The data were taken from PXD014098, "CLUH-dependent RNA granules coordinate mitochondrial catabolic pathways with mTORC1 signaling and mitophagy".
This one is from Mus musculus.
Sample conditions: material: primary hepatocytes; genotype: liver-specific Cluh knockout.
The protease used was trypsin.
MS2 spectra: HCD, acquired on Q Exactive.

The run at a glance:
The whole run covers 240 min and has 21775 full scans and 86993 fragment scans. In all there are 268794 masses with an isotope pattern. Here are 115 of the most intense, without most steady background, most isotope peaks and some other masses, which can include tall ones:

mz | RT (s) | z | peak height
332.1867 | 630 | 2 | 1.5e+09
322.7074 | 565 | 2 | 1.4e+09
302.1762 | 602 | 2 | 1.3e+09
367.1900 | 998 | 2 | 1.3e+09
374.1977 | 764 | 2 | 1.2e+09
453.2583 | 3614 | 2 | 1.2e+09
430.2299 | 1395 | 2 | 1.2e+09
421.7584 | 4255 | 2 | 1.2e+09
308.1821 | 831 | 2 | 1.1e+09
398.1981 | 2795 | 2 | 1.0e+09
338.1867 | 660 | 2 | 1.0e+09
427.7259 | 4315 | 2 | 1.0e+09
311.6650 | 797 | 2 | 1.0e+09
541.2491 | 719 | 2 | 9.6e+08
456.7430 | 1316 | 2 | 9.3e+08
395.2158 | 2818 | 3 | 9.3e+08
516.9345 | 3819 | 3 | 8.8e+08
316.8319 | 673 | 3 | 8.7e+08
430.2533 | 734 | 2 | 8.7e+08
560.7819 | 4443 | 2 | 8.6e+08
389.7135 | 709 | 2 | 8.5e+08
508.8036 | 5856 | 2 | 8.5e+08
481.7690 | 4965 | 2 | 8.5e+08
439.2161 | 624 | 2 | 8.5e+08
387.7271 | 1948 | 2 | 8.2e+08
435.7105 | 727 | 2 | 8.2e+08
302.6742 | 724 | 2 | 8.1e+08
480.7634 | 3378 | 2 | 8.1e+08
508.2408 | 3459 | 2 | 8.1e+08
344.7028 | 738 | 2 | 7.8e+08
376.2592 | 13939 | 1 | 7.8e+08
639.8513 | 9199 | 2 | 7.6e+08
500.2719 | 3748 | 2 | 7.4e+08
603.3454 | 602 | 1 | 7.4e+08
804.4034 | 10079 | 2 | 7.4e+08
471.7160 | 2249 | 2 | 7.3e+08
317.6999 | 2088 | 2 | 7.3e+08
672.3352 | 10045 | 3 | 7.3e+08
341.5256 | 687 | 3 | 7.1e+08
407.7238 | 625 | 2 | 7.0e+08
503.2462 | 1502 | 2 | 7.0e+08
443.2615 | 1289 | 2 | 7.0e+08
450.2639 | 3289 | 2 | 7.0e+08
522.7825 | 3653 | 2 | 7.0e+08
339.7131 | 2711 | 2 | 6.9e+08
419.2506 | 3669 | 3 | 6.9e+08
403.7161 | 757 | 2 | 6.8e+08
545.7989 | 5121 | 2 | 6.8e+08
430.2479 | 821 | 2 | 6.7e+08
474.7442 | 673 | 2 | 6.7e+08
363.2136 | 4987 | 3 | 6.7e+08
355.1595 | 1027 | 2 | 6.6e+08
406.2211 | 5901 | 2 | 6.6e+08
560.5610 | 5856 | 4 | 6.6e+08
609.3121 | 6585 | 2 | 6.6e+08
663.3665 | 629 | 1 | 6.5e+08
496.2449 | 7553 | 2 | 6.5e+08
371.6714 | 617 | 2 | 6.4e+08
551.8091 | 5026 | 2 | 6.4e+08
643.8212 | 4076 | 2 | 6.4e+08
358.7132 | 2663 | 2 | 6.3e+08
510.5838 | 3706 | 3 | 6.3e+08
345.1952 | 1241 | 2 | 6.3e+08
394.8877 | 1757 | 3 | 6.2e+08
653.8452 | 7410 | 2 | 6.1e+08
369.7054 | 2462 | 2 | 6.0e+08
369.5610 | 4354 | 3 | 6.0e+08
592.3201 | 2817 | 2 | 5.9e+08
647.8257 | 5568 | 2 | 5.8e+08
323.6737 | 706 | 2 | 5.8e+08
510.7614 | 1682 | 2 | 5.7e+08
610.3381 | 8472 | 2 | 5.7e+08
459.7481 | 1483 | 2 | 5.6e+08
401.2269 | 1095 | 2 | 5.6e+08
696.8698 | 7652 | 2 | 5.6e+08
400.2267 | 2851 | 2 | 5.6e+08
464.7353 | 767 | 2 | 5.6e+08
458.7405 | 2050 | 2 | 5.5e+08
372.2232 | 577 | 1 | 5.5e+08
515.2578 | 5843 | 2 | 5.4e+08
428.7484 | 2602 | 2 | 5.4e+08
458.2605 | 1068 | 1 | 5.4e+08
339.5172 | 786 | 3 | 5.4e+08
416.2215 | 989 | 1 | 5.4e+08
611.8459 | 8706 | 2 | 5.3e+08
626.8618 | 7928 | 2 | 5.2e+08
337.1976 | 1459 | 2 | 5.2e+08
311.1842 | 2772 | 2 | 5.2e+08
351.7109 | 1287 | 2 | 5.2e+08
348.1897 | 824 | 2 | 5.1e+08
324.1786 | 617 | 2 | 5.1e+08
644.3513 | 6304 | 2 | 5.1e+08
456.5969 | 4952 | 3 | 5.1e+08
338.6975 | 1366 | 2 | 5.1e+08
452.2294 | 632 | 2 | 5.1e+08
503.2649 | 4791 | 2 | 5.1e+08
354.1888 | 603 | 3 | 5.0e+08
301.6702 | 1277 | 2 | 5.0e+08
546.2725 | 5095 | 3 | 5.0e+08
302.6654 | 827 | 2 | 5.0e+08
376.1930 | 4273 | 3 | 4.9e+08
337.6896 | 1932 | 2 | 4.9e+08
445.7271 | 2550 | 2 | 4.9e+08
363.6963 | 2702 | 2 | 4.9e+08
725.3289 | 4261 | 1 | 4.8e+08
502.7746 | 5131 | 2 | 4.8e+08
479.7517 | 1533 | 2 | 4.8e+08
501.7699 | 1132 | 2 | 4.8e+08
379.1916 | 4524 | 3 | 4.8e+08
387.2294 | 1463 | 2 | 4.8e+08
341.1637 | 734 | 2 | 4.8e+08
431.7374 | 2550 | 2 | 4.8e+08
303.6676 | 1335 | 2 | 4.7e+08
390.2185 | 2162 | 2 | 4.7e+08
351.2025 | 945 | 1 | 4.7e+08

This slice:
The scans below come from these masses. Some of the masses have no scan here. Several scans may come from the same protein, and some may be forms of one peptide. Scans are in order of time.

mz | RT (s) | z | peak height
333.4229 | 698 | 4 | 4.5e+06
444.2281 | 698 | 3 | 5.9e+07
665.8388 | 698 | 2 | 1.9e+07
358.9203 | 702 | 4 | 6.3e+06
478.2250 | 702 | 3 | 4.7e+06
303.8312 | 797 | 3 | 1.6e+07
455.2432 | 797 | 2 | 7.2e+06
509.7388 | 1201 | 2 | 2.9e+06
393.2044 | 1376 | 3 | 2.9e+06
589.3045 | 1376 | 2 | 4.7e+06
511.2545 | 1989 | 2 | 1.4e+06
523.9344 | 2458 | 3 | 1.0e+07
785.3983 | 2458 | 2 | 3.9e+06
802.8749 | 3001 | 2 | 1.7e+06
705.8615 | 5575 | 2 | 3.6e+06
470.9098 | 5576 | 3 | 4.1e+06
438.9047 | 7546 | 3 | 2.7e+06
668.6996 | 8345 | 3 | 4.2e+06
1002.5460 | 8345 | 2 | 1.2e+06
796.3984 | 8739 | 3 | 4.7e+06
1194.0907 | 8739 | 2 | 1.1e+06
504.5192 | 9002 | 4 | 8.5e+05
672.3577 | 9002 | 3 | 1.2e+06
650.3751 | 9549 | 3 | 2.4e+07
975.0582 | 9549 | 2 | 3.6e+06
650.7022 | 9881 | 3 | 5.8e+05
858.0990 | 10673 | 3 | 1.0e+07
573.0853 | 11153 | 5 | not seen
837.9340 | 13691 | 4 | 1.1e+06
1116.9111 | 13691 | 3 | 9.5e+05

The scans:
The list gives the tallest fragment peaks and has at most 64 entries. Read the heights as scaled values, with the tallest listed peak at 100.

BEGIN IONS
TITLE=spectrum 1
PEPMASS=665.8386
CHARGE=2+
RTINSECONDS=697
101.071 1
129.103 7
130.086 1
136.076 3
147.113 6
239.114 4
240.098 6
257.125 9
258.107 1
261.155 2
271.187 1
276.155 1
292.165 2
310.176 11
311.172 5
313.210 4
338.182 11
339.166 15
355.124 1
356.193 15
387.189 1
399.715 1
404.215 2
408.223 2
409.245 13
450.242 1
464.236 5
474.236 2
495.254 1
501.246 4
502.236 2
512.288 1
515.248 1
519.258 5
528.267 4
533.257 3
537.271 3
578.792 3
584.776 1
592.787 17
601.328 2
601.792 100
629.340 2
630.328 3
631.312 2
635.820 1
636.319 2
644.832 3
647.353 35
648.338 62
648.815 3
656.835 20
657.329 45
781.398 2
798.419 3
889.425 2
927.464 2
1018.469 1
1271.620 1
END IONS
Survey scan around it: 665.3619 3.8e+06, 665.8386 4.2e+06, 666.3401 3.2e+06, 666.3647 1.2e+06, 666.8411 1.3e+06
Peptide: RREGLGEEQEK [confident]
From: Sterol O-acyltransferase 2 (Soat2, O88908)
Peak identities: imm. Q = 101.07, y1-H2O = 129.10, y1-NH3 = 130.09, y1 = 147.11, y2 = 276.16, b2 = 313.21, y3-NH3 = 387.19, b7++ = 399.72, y3 = 404.22, b8++ = 464.24, y4-H2O = 515.25, b9-H2O++ = 519.26, b9++ = 528.27, y4 = 533.26, b10++ = 592.79, precursor-H2O++ = 656.84, precursor-NH3++ = 657.33, b7-NH3 = 781.40, b7 = 798.42, y8 = 889.43, b8 = 927.46, y9 = 1018.47

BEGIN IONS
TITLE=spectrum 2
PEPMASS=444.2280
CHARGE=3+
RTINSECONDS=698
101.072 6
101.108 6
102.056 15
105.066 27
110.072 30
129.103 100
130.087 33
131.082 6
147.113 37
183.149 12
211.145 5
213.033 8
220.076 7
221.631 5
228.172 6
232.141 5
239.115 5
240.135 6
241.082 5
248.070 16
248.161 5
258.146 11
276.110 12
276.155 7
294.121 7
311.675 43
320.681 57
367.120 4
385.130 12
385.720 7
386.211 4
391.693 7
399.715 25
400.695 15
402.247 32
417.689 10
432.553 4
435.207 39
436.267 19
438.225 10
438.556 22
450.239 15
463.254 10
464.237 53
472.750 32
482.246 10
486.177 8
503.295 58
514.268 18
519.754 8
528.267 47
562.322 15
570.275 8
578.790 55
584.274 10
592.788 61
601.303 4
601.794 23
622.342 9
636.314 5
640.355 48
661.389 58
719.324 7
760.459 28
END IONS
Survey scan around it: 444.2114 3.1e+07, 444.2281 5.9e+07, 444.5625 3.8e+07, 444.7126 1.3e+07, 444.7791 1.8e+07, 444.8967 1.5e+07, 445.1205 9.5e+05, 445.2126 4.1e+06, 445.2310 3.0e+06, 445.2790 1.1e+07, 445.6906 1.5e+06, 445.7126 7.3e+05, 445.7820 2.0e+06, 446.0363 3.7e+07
Same neutral mass as scan 1, in a different charge state and at about the same time. The peaks in common include scan 1's b7++, b8++, b9++, b10++, y1 and y2.
Peptide: RREGLGEEQEK [confident]
From: Sterol O-acyltransferase 2 (Soat2, O88908)
Peak identities: imm. Q = 101.07, imm. K = 101.11, imm. E = 102.06, y1-H2O = 129.10, y1-NH3 = 130.09, y1 = 147.11, b3++ = 221.63, y2-H2O = 258.15, y2 = 276.16, b7++ = 399.72, precursor-H2O+++ = 438.23, precursor-NH3+++ = 438.56, b8++ = 464.24, b4-NH3 = 482.25, b9-NH3++ = 519.75, b9++ = 528.27, y10-H2O++ = 578.79, b10-NH3++ = 584.27, b10++ = 592.79, y6 = 719.32

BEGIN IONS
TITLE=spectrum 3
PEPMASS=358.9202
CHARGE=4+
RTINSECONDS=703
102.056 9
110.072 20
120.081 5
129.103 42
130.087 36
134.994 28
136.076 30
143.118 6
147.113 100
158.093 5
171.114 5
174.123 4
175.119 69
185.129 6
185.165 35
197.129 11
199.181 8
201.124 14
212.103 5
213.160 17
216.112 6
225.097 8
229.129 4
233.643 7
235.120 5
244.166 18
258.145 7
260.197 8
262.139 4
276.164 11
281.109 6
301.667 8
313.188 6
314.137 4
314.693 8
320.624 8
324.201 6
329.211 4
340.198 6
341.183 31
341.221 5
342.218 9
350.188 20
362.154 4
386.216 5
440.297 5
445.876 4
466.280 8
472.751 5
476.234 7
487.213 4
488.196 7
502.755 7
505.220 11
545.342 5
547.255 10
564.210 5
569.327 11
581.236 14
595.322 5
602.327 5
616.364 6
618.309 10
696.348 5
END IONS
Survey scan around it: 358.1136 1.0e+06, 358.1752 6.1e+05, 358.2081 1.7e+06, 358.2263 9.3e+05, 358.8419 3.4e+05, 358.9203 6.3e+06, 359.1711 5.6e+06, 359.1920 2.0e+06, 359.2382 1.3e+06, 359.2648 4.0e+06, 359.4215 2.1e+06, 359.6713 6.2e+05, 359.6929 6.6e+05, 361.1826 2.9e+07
Peptide: PHSHYDTEYRK [probable]
From: Lysophosphatidic acid phosphatase type 6 (Acp6, Q8BP40)
Peak identities: imm. E = 102.06, imm. H = 110.07, y1-H2O = 129.10, y1-NH3 = 130.09, imm. Y = 136.08, y1 = 147.11, y3++ = 233.64, b2 = 235.12, y10+++ = 445.88, y3 = 466.28, y8-H2O++ = 547.26, y4 = 595.32

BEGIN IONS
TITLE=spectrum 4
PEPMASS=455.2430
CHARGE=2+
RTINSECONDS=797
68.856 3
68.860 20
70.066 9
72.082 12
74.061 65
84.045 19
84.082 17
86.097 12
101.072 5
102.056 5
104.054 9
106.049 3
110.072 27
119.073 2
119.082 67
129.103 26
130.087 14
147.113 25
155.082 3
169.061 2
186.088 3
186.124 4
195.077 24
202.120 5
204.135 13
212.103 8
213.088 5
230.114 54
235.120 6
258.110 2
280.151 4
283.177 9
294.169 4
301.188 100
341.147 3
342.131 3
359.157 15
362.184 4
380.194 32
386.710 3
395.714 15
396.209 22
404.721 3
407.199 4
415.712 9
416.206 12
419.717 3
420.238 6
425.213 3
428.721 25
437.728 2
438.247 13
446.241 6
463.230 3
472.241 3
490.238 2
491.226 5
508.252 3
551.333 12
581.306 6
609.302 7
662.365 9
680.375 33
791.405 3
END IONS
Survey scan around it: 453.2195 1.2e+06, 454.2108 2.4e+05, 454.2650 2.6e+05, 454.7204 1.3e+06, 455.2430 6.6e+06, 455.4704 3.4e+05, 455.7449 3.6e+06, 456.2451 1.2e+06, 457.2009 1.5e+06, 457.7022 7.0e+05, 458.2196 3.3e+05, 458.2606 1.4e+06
Peptide: TQELHPGK [confident]
From: Sterol O-acyltransferase 2 (Soat2, O88908)
Peak identities: imm. P = 70.07, a1 = 74.06, imm. E-H2O = 84.05, imm. K-NH3 = 84.08, imm. L/I = 86.10, imm. Q = 101.07, imm. E = 102.06, imm. H = 110.07, y1-H2O = 129.10, y1-NH3 = 130.09, y1 = 147.11, int(PG) = 155.08, y2-H2O = 186.12, a2 = 202.12, y2 = 204.14, b2-H2O = 212.10, b2-NH3 = 213.09, b2 = 230.11, int(HP) = 235.12, int(QE) = 258.11, y3-H2O = 283.18, y3 = 301.19, b3-H2O = 341.15, b3-NH3 = 342.13, b3 = 359.16, int(ELH-H2O) = 362.18, int(ELH) = 380.19, y7-H2O++ = 395.71, y7-NH3++ = 396.21, y7++ = 404.72, y4-H2O = 420.24, y4 = 438.25, precursor-H2O++ = 446.24, b4 = 472.24, int(QELH) = 508.25, y5 = 551.33, a5 = 581.31, b5 = 609.30, y6-H2O = 662.37, y6 = 680.38, y7-NH3 = 791.41

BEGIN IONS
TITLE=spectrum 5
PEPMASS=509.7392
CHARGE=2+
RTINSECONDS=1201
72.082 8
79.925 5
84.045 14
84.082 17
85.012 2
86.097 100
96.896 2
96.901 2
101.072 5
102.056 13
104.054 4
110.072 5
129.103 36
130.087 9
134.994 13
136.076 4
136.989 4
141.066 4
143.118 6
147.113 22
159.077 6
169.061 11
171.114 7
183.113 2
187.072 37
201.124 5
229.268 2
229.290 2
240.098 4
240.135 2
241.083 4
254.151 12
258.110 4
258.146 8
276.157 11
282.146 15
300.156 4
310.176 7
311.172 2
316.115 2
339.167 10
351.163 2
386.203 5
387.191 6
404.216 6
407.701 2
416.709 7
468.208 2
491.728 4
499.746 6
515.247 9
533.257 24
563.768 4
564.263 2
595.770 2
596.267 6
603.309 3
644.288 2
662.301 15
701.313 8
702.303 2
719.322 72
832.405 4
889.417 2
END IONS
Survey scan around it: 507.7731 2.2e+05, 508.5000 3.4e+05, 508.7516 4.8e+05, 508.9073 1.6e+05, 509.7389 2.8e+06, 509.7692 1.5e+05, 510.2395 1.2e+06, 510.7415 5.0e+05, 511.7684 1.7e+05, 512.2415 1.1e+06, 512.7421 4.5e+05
Relative to scan 2, the neutral mass is about 312.20 Da lighter. The peaks in common include scan 2's y1, y2 and y6.
Peptide: EGLGEEQEK [confident]
From: Sterol O-acyltransferase 2 (Soat2, O88908)
Peak identities: imm. E-H2O = 84.05, imm. K-NH3 = 84.08, imm. L/I = 86.10, imm. Q = 101.07, a1 = 102.06, y1-H2O = 129.10, y1-NH3 = 130.09, int(GL-CO) = 143.12, y1 = 147.11, a2 = 159.08, b2-H2O = 169.06, int(GL) = 171.11, b2 = 187.07, int(EQ-H2O) = 240.10, int(EQ) = 258.11, y2-H2O = 258.15, y2 = 276.16, b3-H2O = 282.15, b3 = 300.16, int(GEE) = 316.12, b4-H2O = 339.17, y6-H2O++ = 351.16, y3-H2O = 386.20, y3-NH3 = 387.19, y3 = 404.22, y7-H2O++ = 407.70, y7++ = 416.71, b5-H2O = 468.21, y4-H2O = 515.25, y4 = 533.26, y5-H2O = 644.29, y5 = 662.30, y6-H2O = 701.31, y6-NH3 = 702.30, y6 = 719.32, y7 = 832.41

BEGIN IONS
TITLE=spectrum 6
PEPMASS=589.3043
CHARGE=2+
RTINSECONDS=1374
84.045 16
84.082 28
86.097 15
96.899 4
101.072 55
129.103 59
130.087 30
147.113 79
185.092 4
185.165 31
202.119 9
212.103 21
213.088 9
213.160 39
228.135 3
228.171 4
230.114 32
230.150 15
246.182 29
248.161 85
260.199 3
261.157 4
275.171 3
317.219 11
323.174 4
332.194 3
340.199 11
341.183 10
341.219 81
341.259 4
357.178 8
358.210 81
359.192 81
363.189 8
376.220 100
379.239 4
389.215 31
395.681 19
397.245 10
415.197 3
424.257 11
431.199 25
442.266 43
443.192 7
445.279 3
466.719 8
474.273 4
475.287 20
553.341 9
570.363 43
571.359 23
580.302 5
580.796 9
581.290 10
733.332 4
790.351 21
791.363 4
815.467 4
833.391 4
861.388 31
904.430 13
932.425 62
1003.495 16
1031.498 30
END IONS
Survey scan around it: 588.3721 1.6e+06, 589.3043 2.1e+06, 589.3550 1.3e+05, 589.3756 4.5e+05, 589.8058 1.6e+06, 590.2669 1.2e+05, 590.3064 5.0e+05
Peptide: RGSETMAGAAVK [probable]
From: NAD(P)H-hydrate epimerase (Naxe, Q8K4Z3)
Peak identities: imm. E-H2O = 84.05, imm. K-NH3 = 84.08, y1-H2O = 129.10, y1-NH3 = 130.09, y1 = 147.11, y2-H2O = 228.17, y2 = 246.18, y3 = 317.22, b8++ = 395.68, b9++ = 431.20, y5 = 445.28, b10++ = 466.72, precursor-H2O++ = 580.30, precursor-NH3++ = 580.80, b7 = 733.33, b8 = 790.35, a9 = 833.39, b9 = 861.39, a10 = 904.43, b10 = 932.43, y11-H2O = 1003.50, b11 = 1031.50

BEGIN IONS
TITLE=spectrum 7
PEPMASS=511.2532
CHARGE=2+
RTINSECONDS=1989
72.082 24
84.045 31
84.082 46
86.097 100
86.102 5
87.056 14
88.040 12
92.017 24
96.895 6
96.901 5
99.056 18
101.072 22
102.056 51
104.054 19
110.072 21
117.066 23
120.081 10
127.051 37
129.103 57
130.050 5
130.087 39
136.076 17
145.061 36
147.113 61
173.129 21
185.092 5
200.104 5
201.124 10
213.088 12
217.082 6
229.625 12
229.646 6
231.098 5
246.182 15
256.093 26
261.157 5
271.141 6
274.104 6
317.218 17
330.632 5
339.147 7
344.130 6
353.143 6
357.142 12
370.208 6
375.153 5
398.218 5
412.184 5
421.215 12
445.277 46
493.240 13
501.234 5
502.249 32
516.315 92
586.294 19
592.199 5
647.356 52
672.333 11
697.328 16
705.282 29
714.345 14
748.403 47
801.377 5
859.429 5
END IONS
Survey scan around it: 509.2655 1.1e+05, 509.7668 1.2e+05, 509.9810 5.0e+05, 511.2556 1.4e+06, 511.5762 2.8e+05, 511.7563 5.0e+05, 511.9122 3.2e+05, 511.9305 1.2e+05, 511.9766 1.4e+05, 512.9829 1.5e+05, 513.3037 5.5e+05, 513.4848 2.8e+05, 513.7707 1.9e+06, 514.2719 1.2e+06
Against scan 6, this peptide measures about 156.10 Da lighter. Recurring here: that scan's y1, y2, y3 and y5. Moved by the same mass: scan 6's b9 to 705.28 (b8 here).
Peptide: GSETMAGAAVK [confident]
From: NAD(P)H-hydrate epimerase (Naxe, Q8K4Z3)
Peak identities: imm. V = 72.08, imm. E-H2O = 84.05, imm. K-NH3 = 84.08, imm. E = 102.06, imm. M = 104.05, a2 = 117.07, b2-H2O = 127.05, y1-H2O = 129.10, y1-NH3 = 130.09, b2 = 145.06, y1 = 147.11, int(AGA) = 200.10, int(ET-H2O) = 213.09, int(SE) = 217.08, int(ET) = 231.10, y2 = 246.18, b3-H2O = 256.09, int(AGAA) = 271.14, b3 = 274.10, y3 = 317.22, b4-H2O = 357.14, b4 = 375.15, y5 = 445.28, precursor-H2O++ = 502.25, y6 = 516.32, y7 = 647.36, b8 = 705.28, y8 = 748.40, y9-H2O = 859.43

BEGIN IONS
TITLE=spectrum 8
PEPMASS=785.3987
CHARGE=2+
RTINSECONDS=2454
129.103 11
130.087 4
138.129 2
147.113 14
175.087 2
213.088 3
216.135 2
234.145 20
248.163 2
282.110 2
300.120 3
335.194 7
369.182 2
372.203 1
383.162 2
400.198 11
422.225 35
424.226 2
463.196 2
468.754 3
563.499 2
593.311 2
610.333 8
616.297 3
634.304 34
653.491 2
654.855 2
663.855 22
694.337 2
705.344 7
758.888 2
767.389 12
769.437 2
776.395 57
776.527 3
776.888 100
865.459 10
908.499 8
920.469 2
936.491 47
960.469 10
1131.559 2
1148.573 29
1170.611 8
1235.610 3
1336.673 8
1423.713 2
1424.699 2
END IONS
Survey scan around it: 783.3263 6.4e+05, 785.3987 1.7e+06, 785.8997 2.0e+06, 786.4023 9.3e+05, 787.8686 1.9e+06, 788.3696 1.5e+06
Peptide: QDRPLPSAAPDSTSK [confident]
From: Sterol O-acyltransferase 2 (Soat2, O88908)
Peak identities: y1-H2O = 129.10, y1-NH3 = 130.09, y1 = 147.11, int(PD) = 213.09, y2-H2O = 216.14, y2 = 234.15, int(PDS-H2O) = 282.11, int(PDS) = 300.12, y3 = 335.19, a3 = 372.20, b3-NH3 = 383.16, b3 = 400.20, y4 = 422.23, b8-H2O++ = 424.23, b9++ = 468.75, b5-NH3 = 593.31, b5 = 610.33, y6-H2O = 616.30, y6 = 634.30, y13-H2O++ = 654.86, y13++ = 663.86, y7 = 705.34, precursor-H2O++ = 776.40, precursor-NH3++ = 776.89, b8 = 865.46, a9 = 908.50, b9 = 936.49, y10 = 960.47, b11-NH3 = 1131.56, b11 = 1148.57, y12 = 1170.61, b12 = 1235.61, b13 = 1336.67, y14-H2O = 1423.71, y14-NH3 = 1424.70

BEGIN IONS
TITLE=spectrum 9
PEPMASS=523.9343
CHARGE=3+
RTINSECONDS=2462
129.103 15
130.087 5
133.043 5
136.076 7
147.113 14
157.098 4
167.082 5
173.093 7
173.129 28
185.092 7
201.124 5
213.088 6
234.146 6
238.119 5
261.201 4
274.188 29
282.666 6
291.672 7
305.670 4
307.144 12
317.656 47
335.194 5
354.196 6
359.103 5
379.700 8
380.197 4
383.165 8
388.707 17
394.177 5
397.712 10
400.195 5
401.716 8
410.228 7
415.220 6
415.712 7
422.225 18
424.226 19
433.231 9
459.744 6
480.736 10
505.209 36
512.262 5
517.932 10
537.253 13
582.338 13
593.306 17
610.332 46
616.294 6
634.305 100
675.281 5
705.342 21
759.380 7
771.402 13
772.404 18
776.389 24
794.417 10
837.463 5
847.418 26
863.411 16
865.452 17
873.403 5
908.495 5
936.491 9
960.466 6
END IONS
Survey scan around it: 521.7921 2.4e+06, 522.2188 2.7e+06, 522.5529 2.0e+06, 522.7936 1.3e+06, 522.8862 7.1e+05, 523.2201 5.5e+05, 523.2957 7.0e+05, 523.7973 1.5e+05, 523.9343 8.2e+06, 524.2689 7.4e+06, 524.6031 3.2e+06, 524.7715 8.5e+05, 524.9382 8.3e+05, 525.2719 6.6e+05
Same neutral mass as scan 8, at another charge and at about the same time. Shared peaks include scan 8's b9, y1, y2, y3, y4, y6, y7 and y10.
Peptide: QDRPLPSAAPDSTSK [confident]
From: Sterol O-acyltransferase 2 (Soat2, O88908)
Peak identities: y1-H2O = 129.10, y1-NH3 = 130.09, y1 = 147.11, int(PS-CO) = 157.10, int(PS-H2O) = 167.08, int(PS) = 185.09, int(PD) = 213.09, y2 = 234.15, b5++ = 305.67, y6++ = 317.66, y3 = 335.19, b6++ = 354.20, b3-NH3 = 383.17, b7-H2O++ = 388.71, b7++ = 397.71, b3 = 400.20, y4 = 422.23, b8-H2O++ = 424.23, b8++ = 433.23, b9-H2O++ = 459.74, y10++ = 480.74, precursor-H2O+++ = 517.93, y5 = 537.25, a5 = 582.34, b5-NH3 = 593.31, b5 = 610.33, y6-H2O = 616.29, y6 = 634.31, y7 = 705.34, b7 = 794.42, a8 = 837.46, y9 = 863.41, b8 = 865.45, a9 = 908.50, b9 = 936.49, y10 = 960.47

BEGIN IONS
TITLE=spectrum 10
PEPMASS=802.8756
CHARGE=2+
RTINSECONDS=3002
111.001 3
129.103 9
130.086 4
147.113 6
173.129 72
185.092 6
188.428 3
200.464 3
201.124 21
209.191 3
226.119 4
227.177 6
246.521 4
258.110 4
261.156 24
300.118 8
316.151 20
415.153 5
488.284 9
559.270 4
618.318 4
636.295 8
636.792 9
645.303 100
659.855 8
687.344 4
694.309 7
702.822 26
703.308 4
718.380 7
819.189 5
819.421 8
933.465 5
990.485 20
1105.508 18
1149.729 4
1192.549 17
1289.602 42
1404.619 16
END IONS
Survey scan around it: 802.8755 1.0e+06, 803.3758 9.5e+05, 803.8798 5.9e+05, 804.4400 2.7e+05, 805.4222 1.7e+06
Peptide: SIDPSDGNTTENINK [confident]
From: Cytochrome P450 7A1 (Cyp7a1, Q64505)
Peak identities: y1-H2O = 129.10, y1-NH3 = 130.09, y1 = 147.11, a2 = 173.13, int(PS) = 185.09, b2 = 201.12, y2 = 261.16, int(DPS) = 300.12, b3 = 316.15, y4 = 488.28, y12-H2O++ = 636.30, y12-NH3++ = 636.79, y12++ = 645.30, y13-NH3++ = 694.31, y13++ = 702.82, y6 = 718.38, y7 = 819.42, y8 = 933.47, y9 = 990.49, y10 = 1105.51, y11 = 1192.55, y12 = 1289.60, y13 = 1404.62

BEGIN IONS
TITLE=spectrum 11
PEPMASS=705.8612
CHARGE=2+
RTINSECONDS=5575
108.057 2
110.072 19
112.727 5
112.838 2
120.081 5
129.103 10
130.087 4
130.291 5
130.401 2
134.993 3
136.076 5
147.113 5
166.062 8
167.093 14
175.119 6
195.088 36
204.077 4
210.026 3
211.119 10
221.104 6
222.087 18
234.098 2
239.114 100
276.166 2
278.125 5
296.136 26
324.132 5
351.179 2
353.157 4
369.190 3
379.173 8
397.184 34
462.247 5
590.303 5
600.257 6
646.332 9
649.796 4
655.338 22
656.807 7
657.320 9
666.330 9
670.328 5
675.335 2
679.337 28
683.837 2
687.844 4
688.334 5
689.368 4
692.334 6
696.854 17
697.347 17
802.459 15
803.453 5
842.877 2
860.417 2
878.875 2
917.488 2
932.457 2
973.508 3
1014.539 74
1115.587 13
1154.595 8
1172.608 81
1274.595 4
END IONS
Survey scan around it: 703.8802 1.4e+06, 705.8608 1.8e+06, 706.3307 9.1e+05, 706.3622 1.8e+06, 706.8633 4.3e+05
Peptide: THGTPDLVQWTR [confident]
From: Sterol O-acyltransferase 2 (Soat2, O88908)
Peak identities: imm. H = 110.07, int(HG-CO) = 167.09, y1 = 175.12, int(HG) = 195.09, a2 = 211.12, b2-H2O = 221.10, b2 = 239.11, y2 = 276.17, b3-H2O = 278.13, b3 = 296.14, a4 = 369.19, b4-H2O = 379.17, b4 = 397.18, y3 = 462.25, y4 = 590.30, y11-H2O++ = 646.33, y11++ = 655.34, y5 = 689.37, precursor-H2O++ = 696.85, precursor-NH3++ = 697.35, y6 = 802.46, y7 = 917.49, b9-NH3 = 932.46, y8 = 1014.54, y9 = 1115.59, y10-H2O = 1154.60, y10 = 1172.61

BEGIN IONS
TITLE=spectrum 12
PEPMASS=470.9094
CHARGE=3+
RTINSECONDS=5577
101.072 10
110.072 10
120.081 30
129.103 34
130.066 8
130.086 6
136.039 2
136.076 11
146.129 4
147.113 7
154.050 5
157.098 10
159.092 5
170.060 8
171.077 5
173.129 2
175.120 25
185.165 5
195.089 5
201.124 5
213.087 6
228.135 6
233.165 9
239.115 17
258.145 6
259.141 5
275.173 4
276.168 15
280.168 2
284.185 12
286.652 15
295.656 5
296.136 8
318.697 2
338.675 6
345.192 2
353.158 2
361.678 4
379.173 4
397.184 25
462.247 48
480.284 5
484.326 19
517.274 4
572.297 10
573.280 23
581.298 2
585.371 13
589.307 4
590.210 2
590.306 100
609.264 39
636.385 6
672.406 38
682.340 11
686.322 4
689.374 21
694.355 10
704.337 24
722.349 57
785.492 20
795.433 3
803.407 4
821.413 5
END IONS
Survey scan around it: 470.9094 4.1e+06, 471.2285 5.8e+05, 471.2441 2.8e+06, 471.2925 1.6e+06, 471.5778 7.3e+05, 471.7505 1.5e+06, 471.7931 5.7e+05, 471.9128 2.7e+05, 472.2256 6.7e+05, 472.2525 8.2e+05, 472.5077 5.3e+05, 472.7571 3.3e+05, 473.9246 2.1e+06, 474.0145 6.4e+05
Same neutral mass as scan 11, at another charge and at about the same time. Shared peaks include that scan's b2, b3, b4, y1, y2, y3, y4 and y5.
Peptide: THGTPDLVQWTR [confident]
From: Sterol O-acyltransferase 2 (Soat2, O88908)
Peak identities: imm. Q = 101.07, imm. H = 110.07, imm. W = 159.09, y1 = 175.12, int(HG) = 195.09, int(PD) = 213.09, int(VQ) = 228.14, b2 = 239.12, y2-NH3 = 259.14, y2 = 276.17, y4-H2O++ = 286.65, y4++ = 295.66, b3 = 296.14, y5++ = 345.19, b7++ = 361.68, b4-H2O = 379.17, b4 = 397.18, y3 = 462.25, y4-H2O = 572.30, y4-NH3 = 573.28, y4 = 590.31, b6 = 609.26, y5 = 689.37, a7 = 694.36, b7-H2O = 704.34, b7 = 722.35, b8-H2O = 803.41, b8 = 821.41
Likely also present: GVISTPVIR, 2+, precursor 471.29. Ions: b2 = 157.10, y4 = 484.33, y5 = 585.37, y6 = 672.41, y7 = 785.49

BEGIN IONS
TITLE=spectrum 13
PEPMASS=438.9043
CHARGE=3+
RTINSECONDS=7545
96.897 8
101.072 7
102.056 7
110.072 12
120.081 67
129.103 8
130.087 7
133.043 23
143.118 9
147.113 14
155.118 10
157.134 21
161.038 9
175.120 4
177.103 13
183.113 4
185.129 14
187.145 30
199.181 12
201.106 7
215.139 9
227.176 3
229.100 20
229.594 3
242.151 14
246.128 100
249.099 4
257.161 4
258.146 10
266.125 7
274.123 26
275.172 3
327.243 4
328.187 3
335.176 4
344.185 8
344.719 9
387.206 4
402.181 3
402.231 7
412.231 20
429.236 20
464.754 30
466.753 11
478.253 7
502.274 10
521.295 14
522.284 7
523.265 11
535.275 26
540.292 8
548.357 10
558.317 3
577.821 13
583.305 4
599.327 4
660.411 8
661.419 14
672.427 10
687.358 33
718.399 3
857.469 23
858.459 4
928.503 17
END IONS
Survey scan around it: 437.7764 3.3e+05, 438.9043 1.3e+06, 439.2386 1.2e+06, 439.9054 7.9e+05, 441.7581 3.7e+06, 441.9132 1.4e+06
Peptide: C[Carbamidomethyl]LLAGLFQHQK [confident]
From: Lysophosphatidic acid phosphatase type 6 (Acp6, Q8BP40)
Peak identities: imm. Q = 101.07, imm. H = 110.07, imm. F = 120.08, y1-H2O = 129.10, y1-NH3 = 130.09, a1 = 133.04, y1 = 147.11, int(LA-CO) = 157.13, int(LA) = 185.13, int(LL-CO) = 199.18, int(LL) = 227.18, int(LAG) = 242.15, a2 = 246.13, y2-H2O = 257.16, y2-NH3 = 258.15, int(QH) = 266.13, b2 = 274.12, y2 = 275.17, y5++ = 344.19, b3 = 387.21, y3 = 412.23, y7++ = 429.24, y8++ = 464.75, y9++ = 521.30, y4-NH3 = 523.27, y4 = 540.29, y5 = 687.36, y7 = 857.47, y8 = 928.50

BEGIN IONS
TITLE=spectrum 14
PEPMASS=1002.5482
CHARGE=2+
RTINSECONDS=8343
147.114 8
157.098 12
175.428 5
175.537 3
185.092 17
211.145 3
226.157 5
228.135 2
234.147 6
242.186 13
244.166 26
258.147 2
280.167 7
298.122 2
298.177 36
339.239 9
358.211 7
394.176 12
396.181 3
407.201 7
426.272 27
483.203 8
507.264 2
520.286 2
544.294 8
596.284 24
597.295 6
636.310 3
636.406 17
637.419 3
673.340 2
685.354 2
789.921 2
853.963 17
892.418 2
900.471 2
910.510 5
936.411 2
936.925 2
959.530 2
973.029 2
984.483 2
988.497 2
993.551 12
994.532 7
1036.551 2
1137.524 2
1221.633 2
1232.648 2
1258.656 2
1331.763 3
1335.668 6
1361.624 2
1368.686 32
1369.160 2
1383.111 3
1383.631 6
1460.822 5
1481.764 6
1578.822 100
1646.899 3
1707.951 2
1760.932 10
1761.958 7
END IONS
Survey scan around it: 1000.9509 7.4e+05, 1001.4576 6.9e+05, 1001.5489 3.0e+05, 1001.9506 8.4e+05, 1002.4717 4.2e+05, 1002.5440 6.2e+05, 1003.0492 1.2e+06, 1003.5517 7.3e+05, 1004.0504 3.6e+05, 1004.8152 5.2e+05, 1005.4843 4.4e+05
Peptide: SPLKPLPLEEQVEWNPK [confident]
From: Lysophosphatidic acid phosphatase type 6 (Acp6, Q8BP40)
Peak identities: y1 = 147.11, a2 = 157.10, b2 = 185.09, int(PL) = 211.15, y2-H2O = 226.16, int(QV) = 228.14, int(LK) = 242.19, y2 = 244.17, b3-H2O = 280.17, b3 = 298.18, int(PLK) = 339.24, y3 = 358.21, b4 = 426.27, y4 = 544.29, int(PLEEQ) = 597.30, y10++ = 636.31, b6 = 636.41, y5 = 673.34, y13++ = 789.92, y14++ = 853.96, y7 = 900.47, y15++ = 910.51, precursor-H2O++ = 993.55, b12 = 1331.76, y11 = 1368.69, b13 = 1460.82, y12 = 1481.76, y13 = 1578.82, b14 = 1646.90, b15 = 1760.93

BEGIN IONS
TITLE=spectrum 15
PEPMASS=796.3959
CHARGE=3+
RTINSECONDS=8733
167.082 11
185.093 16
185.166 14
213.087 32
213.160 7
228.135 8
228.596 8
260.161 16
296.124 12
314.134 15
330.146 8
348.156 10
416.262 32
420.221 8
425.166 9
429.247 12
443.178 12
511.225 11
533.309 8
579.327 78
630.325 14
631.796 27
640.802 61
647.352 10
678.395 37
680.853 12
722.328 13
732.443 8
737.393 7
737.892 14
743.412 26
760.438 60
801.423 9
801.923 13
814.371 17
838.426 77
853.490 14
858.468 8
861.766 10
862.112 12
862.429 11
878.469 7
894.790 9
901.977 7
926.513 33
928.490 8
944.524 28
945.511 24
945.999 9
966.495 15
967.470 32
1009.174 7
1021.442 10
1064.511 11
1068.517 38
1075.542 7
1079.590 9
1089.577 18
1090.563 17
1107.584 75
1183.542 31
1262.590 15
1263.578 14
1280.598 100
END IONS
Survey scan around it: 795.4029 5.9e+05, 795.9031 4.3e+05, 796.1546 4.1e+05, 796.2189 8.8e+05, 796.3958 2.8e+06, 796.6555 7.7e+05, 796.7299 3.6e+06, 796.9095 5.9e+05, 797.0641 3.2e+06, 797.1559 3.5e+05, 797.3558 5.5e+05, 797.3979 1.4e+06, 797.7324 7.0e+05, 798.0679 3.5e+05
Peptide: KYQLNLPSYPDTEC[Carbamidomethyl]VYRLQ [confident]
From: NAD(P)H-hydrate epimerase (Naxe, Q8K4Z3)
Peak identities: int(PS-H2O) = 167.08, int(PS) = 185.09, int(PD) = 213.09, int(LN) = 228.14, y2 = 260.16, int(PDT-H2O) = 296.12, int(PDT) = 314.13, int(PSY-H2O) = 330.15, int(PSY) = 348.16, y3 = 416.26, b3 = 420.22, b7++ = 429.25, int(PDTE) = 443.18, b4 = 533.31, y4 = 579.33, b5-NH3 = 630.33, y10-H2O++ = 631.80, y10++ = 640.80, b5 = 647.35, y5 = 678.40, y11++ = 722.33, a6 = 732.44, b6-NH3 = 743.41, b6 = 760.44, y13++ = 814.37, y6 = 838.43, b8-H2O = 926.51, b8 = 944.52, y7 = 967.47, b17++ = 1064.51, y8 = 1068.52, a9 = 1079.59, b9-H2O = 1089.58, b9-NH3 = 1090.56, b9 = 1107.58, y9 = 1183.54, y10-H2O = 1262.59, y10-NH3 = 1263.58, y10 = 1280.60

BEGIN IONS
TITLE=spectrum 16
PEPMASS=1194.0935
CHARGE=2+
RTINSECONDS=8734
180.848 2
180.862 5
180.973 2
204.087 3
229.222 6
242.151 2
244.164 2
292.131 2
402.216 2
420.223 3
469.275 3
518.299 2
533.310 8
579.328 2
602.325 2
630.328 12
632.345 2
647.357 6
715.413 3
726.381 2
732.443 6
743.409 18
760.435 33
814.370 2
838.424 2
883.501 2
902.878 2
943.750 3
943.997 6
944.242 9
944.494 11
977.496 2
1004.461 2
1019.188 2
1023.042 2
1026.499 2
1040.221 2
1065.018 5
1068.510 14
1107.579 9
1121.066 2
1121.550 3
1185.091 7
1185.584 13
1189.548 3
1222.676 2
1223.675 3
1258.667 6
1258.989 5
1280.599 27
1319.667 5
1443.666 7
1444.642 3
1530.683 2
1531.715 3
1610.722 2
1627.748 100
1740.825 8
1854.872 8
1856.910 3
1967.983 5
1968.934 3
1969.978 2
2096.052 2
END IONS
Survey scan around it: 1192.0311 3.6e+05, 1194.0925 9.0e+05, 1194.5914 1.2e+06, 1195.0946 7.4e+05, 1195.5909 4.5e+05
The same neutral mass as scan 15, in a different charge state and at about the same time. Shared peaks include scan 15's b5, b6, b9, y4, y6, y8, y10 and y13++.
Peptide: KYQLNLPSYPDTEC[Carbamidomethyl]VYRLQ [confident]
From: NAD(P)H-hydrate epimerase (Naxe, Q8K4Z3)
Peak identities: y2-H2O = 242.15, int(YQ) = 292.13, b3-H2O = 402.22, b3 = 420.22, int(QLNL) = 469.28, b4 = 533.31, y4 = 579.33, b5-NH3 = 630.33, b5 = 647.36, a6 = 732.44, b6-NH3 = 743.41, b6 = 760.44, y13++ = 814.37, y6 = 838.42, y8 = 1068.51, b9 = 1107.58, b18++ = 1121.07, y18-NH3++ = 1121.55, precursor-H2O++ = 1185.09, precursor-NH3++ = 1185.58, y10 = 1280.60, b11 = 1319.67, y11 = 1443.67, y12 = 1530.68, b13-H2O = 1531.72, y13-NH3 = 1610.72, y13 = 1627.75, y14 = 1740.83, y15 = 1854.87, y16 = 1967.98, y17 = 2096.05

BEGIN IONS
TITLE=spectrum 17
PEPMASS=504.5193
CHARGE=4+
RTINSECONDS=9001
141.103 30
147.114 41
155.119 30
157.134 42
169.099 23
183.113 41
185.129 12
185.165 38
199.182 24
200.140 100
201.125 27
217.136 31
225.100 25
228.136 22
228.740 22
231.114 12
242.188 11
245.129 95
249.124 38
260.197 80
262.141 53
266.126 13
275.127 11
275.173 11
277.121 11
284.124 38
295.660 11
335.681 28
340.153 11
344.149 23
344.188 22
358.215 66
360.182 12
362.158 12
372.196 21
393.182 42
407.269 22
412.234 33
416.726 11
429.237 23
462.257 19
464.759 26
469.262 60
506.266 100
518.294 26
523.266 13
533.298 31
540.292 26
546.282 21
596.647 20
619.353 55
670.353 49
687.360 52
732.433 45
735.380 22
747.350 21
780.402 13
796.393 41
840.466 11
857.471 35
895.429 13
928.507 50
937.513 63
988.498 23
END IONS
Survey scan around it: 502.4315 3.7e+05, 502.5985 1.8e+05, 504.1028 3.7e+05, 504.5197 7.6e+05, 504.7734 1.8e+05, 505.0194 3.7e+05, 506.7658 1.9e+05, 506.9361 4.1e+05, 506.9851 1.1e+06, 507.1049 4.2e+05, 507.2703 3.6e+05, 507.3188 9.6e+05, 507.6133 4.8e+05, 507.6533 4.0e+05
Against scan 13, this peptide measures about 700.36 Da heavier. Recurring here: scan 13's y3, y4, y5, y5++, y7, y7++, y8 and y8++.
Peptide: NLESTRC[Carbamidomethyl]LLAGLFQHQK [confident]
From: Lysophosphatidic acid phosphatase type 6 (Acp6, Q8BP40)
Peak identities: y1 = 147.11, a2 = 200.14, b2 = 228.14, y4-NH3++ = 262.14, y2 = 275.17, b3-NH3 = 340.15, y5++ = 344.19, y3 = 412.23, y7++ = 429.24, y8++ = 464.76, y4-NH3 = 523.27, y4 = 540.29, y15+++ = 596.65, y5 = 687.36, y7 = 857.47, y8 = 928.51

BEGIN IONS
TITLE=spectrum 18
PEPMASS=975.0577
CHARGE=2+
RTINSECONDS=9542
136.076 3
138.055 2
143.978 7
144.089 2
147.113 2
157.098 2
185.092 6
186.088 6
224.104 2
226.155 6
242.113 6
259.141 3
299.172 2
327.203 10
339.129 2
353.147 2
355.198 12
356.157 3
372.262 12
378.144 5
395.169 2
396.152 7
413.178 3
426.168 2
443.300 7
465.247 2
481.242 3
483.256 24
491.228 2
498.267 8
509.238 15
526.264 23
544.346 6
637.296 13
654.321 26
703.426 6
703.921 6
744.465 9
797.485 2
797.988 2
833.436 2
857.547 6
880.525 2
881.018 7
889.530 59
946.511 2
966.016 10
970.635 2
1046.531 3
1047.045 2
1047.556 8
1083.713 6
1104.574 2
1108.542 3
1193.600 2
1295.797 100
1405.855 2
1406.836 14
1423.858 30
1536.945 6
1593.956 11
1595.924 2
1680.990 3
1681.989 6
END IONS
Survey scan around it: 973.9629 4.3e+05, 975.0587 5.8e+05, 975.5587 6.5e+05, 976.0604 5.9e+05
Peptide: GNPSGIQPDLLISLTAPKK [confident]
From: NAD(P)H-hydrate epimerase (Naxe, Q8K4Z3)
Peak identities: y1 = 147.11, int(PS-CO) = 157.10, int(PS) = 185.09, int(PSG-H2O) = 224.10, int(PK) = 226.16, int(PSG) = 242.11, int(GIQ) = 299.17, b4-NH3 = 339.13, int(PSGI) = 355.20, b4 = 356.16, y3 = 372.26, b5-H2O = 395.17, b5-NH3 = 396.15, b5 = 413.18, y4 = 443.30, int(PSGIQ) = 483.26, a6 = 498.27, b6-NH3 = 509.24, b6 = 526.26, y5 = 544.35, b7-NH3 = 637.30, b7 = 654.32, y13-H2O++ = 703.43, y13-NH3++ = 703.92, y7 = 744.47, y15++ = 797.49, y15++ 13C = 797.99, y8 = 857.55, y17-H2O++ = 880.53, y17-NH3++ = 881.02, y17++ = 889.53, y9 = 970.64, y10 = 1083.71, y12 = 1295.80, y13-H2O = 1405.86, y13-NH3 = 1406.84, y13 = 1423.86, y14 = 1536.95, y15 = 1593.96, y16 = 1680.99

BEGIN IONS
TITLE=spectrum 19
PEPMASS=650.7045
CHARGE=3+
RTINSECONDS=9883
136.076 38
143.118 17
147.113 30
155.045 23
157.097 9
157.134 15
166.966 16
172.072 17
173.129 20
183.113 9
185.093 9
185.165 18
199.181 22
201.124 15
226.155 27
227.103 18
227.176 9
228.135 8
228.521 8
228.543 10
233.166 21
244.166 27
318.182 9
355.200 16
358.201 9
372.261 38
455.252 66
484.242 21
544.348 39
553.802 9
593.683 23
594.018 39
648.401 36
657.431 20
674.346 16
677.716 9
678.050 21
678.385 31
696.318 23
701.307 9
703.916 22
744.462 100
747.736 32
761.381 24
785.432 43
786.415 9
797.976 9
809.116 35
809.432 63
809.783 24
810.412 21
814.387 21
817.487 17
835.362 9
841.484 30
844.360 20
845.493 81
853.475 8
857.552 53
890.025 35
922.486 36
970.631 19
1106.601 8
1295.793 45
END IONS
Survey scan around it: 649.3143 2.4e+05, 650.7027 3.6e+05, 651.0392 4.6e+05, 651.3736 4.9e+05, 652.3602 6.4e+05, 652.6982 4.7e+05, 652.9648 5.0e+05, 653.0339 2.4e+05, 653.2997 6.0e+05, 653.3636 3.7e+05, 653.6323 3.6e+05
Relative to scan 18, the neutral mass is about 0.99 Da heavier. The peaks in common include that scan's y1, y3, y5, y7, y8, y9 and y12. Shifted by that mass, divided by the ion's charge: scan 18's y15++ to 797.98, y17++ to 890.03.
Peptide: GNPSGIQ[Deamidated]PDLLISLTAPKK [probable]
From: NAD(P)H-hydrate epimerase (Naxe, Q8K4Z3)
Peak identities: y1 = 147.11, b2-NH3 = 155.05, b2 = 172.07, int(PSGI) = 355.20, y3 = 372.26, int(PSGIQ[Deamidated]) = 484.24, y5 = 544.35, y17+++ = 593.68, y17+++ 13C = 594.02, y12++ = 648.40, y6 = 657.43, y13-H2O++ = 703.92, y7 = 744.46, y15++ = 797.98, y16++ = 841.48, y8 = 857.55, y17++ = 890.03, y9 = 970.63, y12 = 1295.79

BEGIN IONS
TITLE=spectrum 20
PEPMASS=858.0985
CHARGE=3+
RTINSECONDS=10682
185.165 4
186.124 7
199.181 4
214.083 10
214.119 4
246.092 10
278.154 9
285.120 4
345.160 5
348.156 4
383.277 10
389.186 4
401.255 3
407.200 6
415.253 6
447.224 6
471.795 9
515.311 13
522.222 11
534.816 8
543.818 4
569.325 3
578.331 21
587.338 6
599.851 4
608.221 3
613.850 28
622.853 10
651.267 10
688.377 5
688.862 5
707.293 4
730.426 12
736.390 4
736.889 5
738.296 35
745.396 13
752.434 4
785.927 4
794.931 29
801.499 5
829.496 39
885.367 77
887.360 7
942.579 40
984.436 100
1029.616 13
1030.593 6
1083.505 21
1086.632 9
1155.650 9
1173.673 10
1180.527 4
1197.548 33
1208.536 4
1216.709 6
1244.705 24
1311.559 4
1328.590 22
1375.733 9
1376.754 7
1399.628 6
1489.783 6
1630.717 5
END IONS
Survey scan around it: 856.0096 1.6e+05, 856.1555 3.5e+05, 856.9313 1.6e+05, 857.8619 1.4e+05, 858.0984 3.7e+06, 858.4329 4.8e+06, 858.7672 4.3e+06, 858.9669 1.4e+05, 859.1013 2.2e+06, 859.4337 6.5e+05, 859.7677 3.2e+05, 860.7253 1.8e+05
Peptide: unassigned

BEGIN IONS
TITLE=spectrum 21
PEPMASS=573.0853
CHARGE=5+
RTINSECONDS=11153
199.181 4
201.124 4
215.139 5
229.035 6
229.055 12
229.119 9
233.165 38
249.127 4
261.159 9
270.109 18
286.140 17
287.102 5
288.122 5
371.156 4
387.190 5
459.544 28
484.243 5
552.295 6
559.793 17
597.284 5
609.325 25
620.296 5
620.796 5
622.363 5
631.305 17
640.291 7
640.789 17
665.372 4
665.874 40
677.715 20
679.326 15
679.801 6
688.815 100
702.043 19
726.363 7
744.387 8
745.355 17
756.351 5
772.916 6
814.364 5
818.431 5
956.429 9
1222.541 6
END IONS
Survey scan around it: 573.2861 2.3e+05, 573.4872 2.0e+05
Peptide: IFPGDTILETGEVIPPMRDFPDQHH [probable]
From: NADH dehydrogenase [ubiquinone] 1 beta subcomplex subunit 6 (Ndufb6, Q3UIU2)
Peak identities: int(EV-CO) = 201.12, int(TI) = 215.14, int(EV) = 229.12, a2 = 233.17, b2 = 261.16, int(PGD) = 270.11, int(GEV) = 286.14, int(ETG) = 288.12, int(PGDT) = 371.16, int(GDTI) = 387.19, y11+++ = 459.54, int(PGDTI) = 484.24, int(PPMRD) = 597.28, b6 = 631.31, y10++ = 640.29, y11-H2O++ = 679.80, y11++ = 688.82, b7 = 744.39, y12++ = 745.36

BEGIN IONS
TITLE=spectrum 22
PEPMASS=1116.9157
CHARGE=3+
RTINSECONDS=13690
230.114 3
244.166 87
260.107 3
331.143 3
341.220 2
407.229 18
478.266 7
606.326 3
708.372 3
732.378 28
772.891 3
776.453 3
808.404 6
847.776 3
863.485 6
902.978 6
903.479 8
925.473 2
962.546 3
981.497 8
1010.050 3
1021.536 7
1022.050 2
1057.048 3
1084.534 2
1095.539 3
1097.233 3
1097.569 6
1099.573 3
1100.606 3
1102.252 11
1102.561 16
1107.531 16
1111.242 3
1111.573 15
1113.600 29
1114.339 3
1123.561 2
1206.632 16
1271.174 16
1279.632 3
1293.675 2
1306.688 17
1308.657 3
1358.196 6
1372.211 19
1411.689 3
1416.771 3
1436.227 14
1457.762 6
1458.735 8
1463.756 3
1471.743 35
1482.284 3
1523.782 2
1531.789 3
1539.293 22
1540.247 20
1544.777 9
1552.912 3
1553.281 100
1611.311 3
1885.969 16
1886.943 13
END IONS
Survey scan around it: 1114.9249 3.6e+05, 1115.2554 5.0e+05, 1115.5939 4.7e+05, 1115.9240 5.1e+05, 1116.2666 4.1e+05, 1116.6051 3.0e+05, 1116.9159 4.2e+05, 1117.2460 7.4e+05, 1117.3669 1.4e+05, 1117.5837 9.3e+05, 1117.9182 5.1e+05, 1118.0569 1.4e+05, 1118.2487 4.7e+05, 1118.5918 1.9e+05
Peptide: TQFLEQAQRELAELLDRALWEAMQAYPK [probable]
From: Sterol O-acyltransferase 2 (Soat2, O88908)
Peak identities: b2 = 230.11, y2 = 244.17, int(MQ) = 260.11, int(AMQ) = 331.14, y3 = 407.23, y4 = 478.27, y5 = 606.33, b12++ = 708.37, y12++ = 732.38, b13++ = 772.89, y7 = 808.40, y15++ = 902.98, y15++ 13C = 903.48, b17++ = 1021.54, b18++ = 1057.05, b9 = 1102.56, precursor-NH3+++ = 1111.24, b19++ = 1113.60, b20++ = 1206.63, b21++ = 1271.17, b22++ = 1306.69, b23++ = 1372.21, b24++ = 1436.23, y12 = 1463.76, b25++ = 1471.74, b13 = 1544.78, b26++ = 1553.28, b16 = 1885.97

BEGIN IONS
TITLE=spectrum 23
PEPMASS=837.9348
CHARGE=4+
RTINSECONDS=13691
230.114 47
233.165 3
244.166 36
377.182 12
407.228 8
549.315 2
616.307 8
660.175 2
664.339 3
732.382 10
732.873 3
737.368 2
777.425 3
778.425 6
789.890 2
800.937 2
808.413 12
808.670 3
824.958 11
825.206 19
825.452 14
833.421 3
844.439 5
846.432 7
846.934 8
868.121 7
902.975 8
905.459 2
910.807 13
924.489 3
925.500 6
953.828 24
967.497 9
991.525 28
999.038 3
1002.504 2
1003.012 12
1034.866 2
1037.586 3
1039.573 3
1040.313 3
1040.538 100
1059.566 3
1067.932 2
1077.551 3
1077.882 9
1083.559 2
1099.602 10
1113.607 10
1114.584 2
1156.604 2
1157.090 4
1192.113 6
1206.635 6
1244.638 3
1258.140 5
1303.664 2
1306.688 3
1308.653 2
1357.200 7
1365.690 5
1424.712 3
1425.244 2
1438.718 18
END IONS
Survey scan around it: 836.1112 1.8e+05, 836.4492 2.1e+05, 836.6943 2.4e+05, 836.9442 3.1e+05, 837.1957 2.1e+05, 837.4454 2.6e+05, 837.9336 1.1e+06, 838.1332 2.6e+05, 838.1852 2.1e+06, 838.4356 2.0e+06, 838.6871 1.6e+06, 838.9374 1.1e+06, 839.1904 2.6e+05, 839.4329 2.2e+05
Same neutral mass as scan 22, at another charge and at about the same time. The peaks in common include scan 22's b19++, b20++, b22++, y2, y3, y7, y12++ and y15++.
Peptide: TQFLEQAQRELAELLDRALWEAMQAYPK [confident]
From: Sterol O-acyltransferase 2 (Soat2, O88908)
Peak identities: b2 = 230.11, y2 = 244.17, b3 = 377.18, y3 = 407.23, b10++ = 616.31, b11-NH3++ = 664.34, y12++ = 732.38, y6 = 737.37, y13++ = 789.89, y7 = 808.41, precursor-H2O++++ = 833.42, y21+++ = 844.44, y14++ = 846.43, y14++ 13C = 846.93, y22+++ = 868.12, y15++ = 902.98, y23+++ = 910.81, y24+++ = 953.83, y16++ = 967.50, y25+++ = 991.53, y17++ = 1003.01, y26+++ = 1040.54, y18++ = 1059.57, b19++ = 1113.61, b20++ = 1206.64, b22++ = 1306.69, y23-NH3++ = 1357.20, y23++ = 1365.69
Likely also present: VALTGLTVAEYFRDQEGQDVLLFIDNIFR, 4+, precursor 836.44. Ions: y4 = 549.32, y6 = 777.43, y7 = 924.49, y8 = 1037.59

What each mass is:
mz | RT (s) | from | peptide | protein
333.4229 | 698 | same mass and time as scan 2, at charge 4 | RREGLGEEQEK | Soat2
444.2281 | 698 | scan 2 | RREGLGEEQEK | Soat2
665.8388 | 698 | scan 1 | RREGLGEEQEK | Soat2
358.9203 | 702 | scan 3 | PHSHYDTEYRK | Acp6
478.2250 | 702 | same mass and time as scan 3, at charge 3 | PHSHYDTEYRK | Acp6
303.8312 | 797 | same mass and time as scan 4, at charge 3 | TQELHPGK | Soat2
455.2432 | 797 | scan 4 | TQELHPGK | Soat2
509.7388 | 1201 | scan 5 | EGLGEEQEK | Soat2
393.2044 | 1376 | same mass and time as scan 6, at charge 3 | RGSETMAGAAVK | Naxe
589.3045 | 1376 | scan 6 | RGSETMAGAAVK | Naxe
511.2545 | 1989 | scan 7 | GSETMAGAAVK | Naxe
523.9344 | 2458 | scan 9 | QDRPLPSAAPDSTSK | Soat2
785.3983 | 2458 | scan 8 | QDRPLPSAAPDSTSK | Soat2
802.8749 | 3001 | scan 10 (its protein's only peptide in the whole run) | SIDPSDGNTTENINK | Cyp7a1 (rests on one peptide)
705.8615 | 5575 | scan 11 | THGTPDLVQWTR | Soat2
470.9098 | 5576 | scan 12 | THGTPDLVQWTR | Soat2
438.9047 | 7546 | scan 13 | C[Carbamidomethyl]LLAGLFQHQK | Acp6
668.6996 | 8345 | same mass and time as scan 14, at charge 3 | SPLKPLPLEEQVEWNPK | Acp6
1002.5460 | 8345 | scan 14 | SPLKPLPLEEQVEWNPK | Acp6
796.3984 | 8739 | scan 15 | KYQLNLPSYPDTEC[Carbamidomethyl]VYRLQ | Naxe
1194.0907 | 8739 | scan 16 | KYQLNLPSYPDTEC[Carbamidomethyl]VYRLQ | Naxe
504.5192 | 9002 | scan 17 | NLESTRC[Carbamidomethyl]LLAGLFQHQK | Acp6
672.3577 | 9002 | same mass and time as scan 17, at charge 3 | NLESTRC[Carbamidomethyl]LLAGLFQHQK | Acp6
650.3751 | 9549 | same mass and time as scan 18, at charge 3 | GNPSGIQPDLLISLTAPKK | Naxe
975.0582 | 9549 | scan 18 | GNPSGIQPDLLISLTAPKK | Naxe
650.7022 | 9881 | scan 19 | GNPSGIQ[Deamidated]PDLLISLTAPKK | Naxe
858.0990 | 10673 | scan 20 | no label | -
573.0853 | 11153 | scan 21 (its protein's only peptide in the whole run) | IFPGDTILETGEVIPPMRDFPDQHH | Ndufb6 (rests on one peptide)
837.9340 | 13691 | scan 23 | TQFLEQAQRELAELLDRALWEAMQAYPK | Soat2
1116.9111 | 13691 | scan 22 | TQFLEQAQRELAELLDRALWEAMQAYPK | Soat2

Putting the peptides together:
- Scans 1, 2, 4, 5, 8, 9, 11, 12, 22 and 23: 6 peptides of Sterol O-acyltransferase 2 (Soat2, O88908). These scans cover residues 10-20, 31-42 and 49-99 of its 525 residues.
- Scans 3, 13, 14 and 17: 4 peptides of Lysophosphatidic acid phosphatase type 6 (Acp6, Q8BP40). These scans cover residues 56-72, 95-105 and 162-178 of its 418 residues.
- Scans 6, 7, 15, 16, 18 and 19: 4 peptides of NAD(P)H-hydrate epimerase (Naxe, Q8K4Z3). These scans cover residues 41-52, 222-240 and 264-282 of its 282 residues.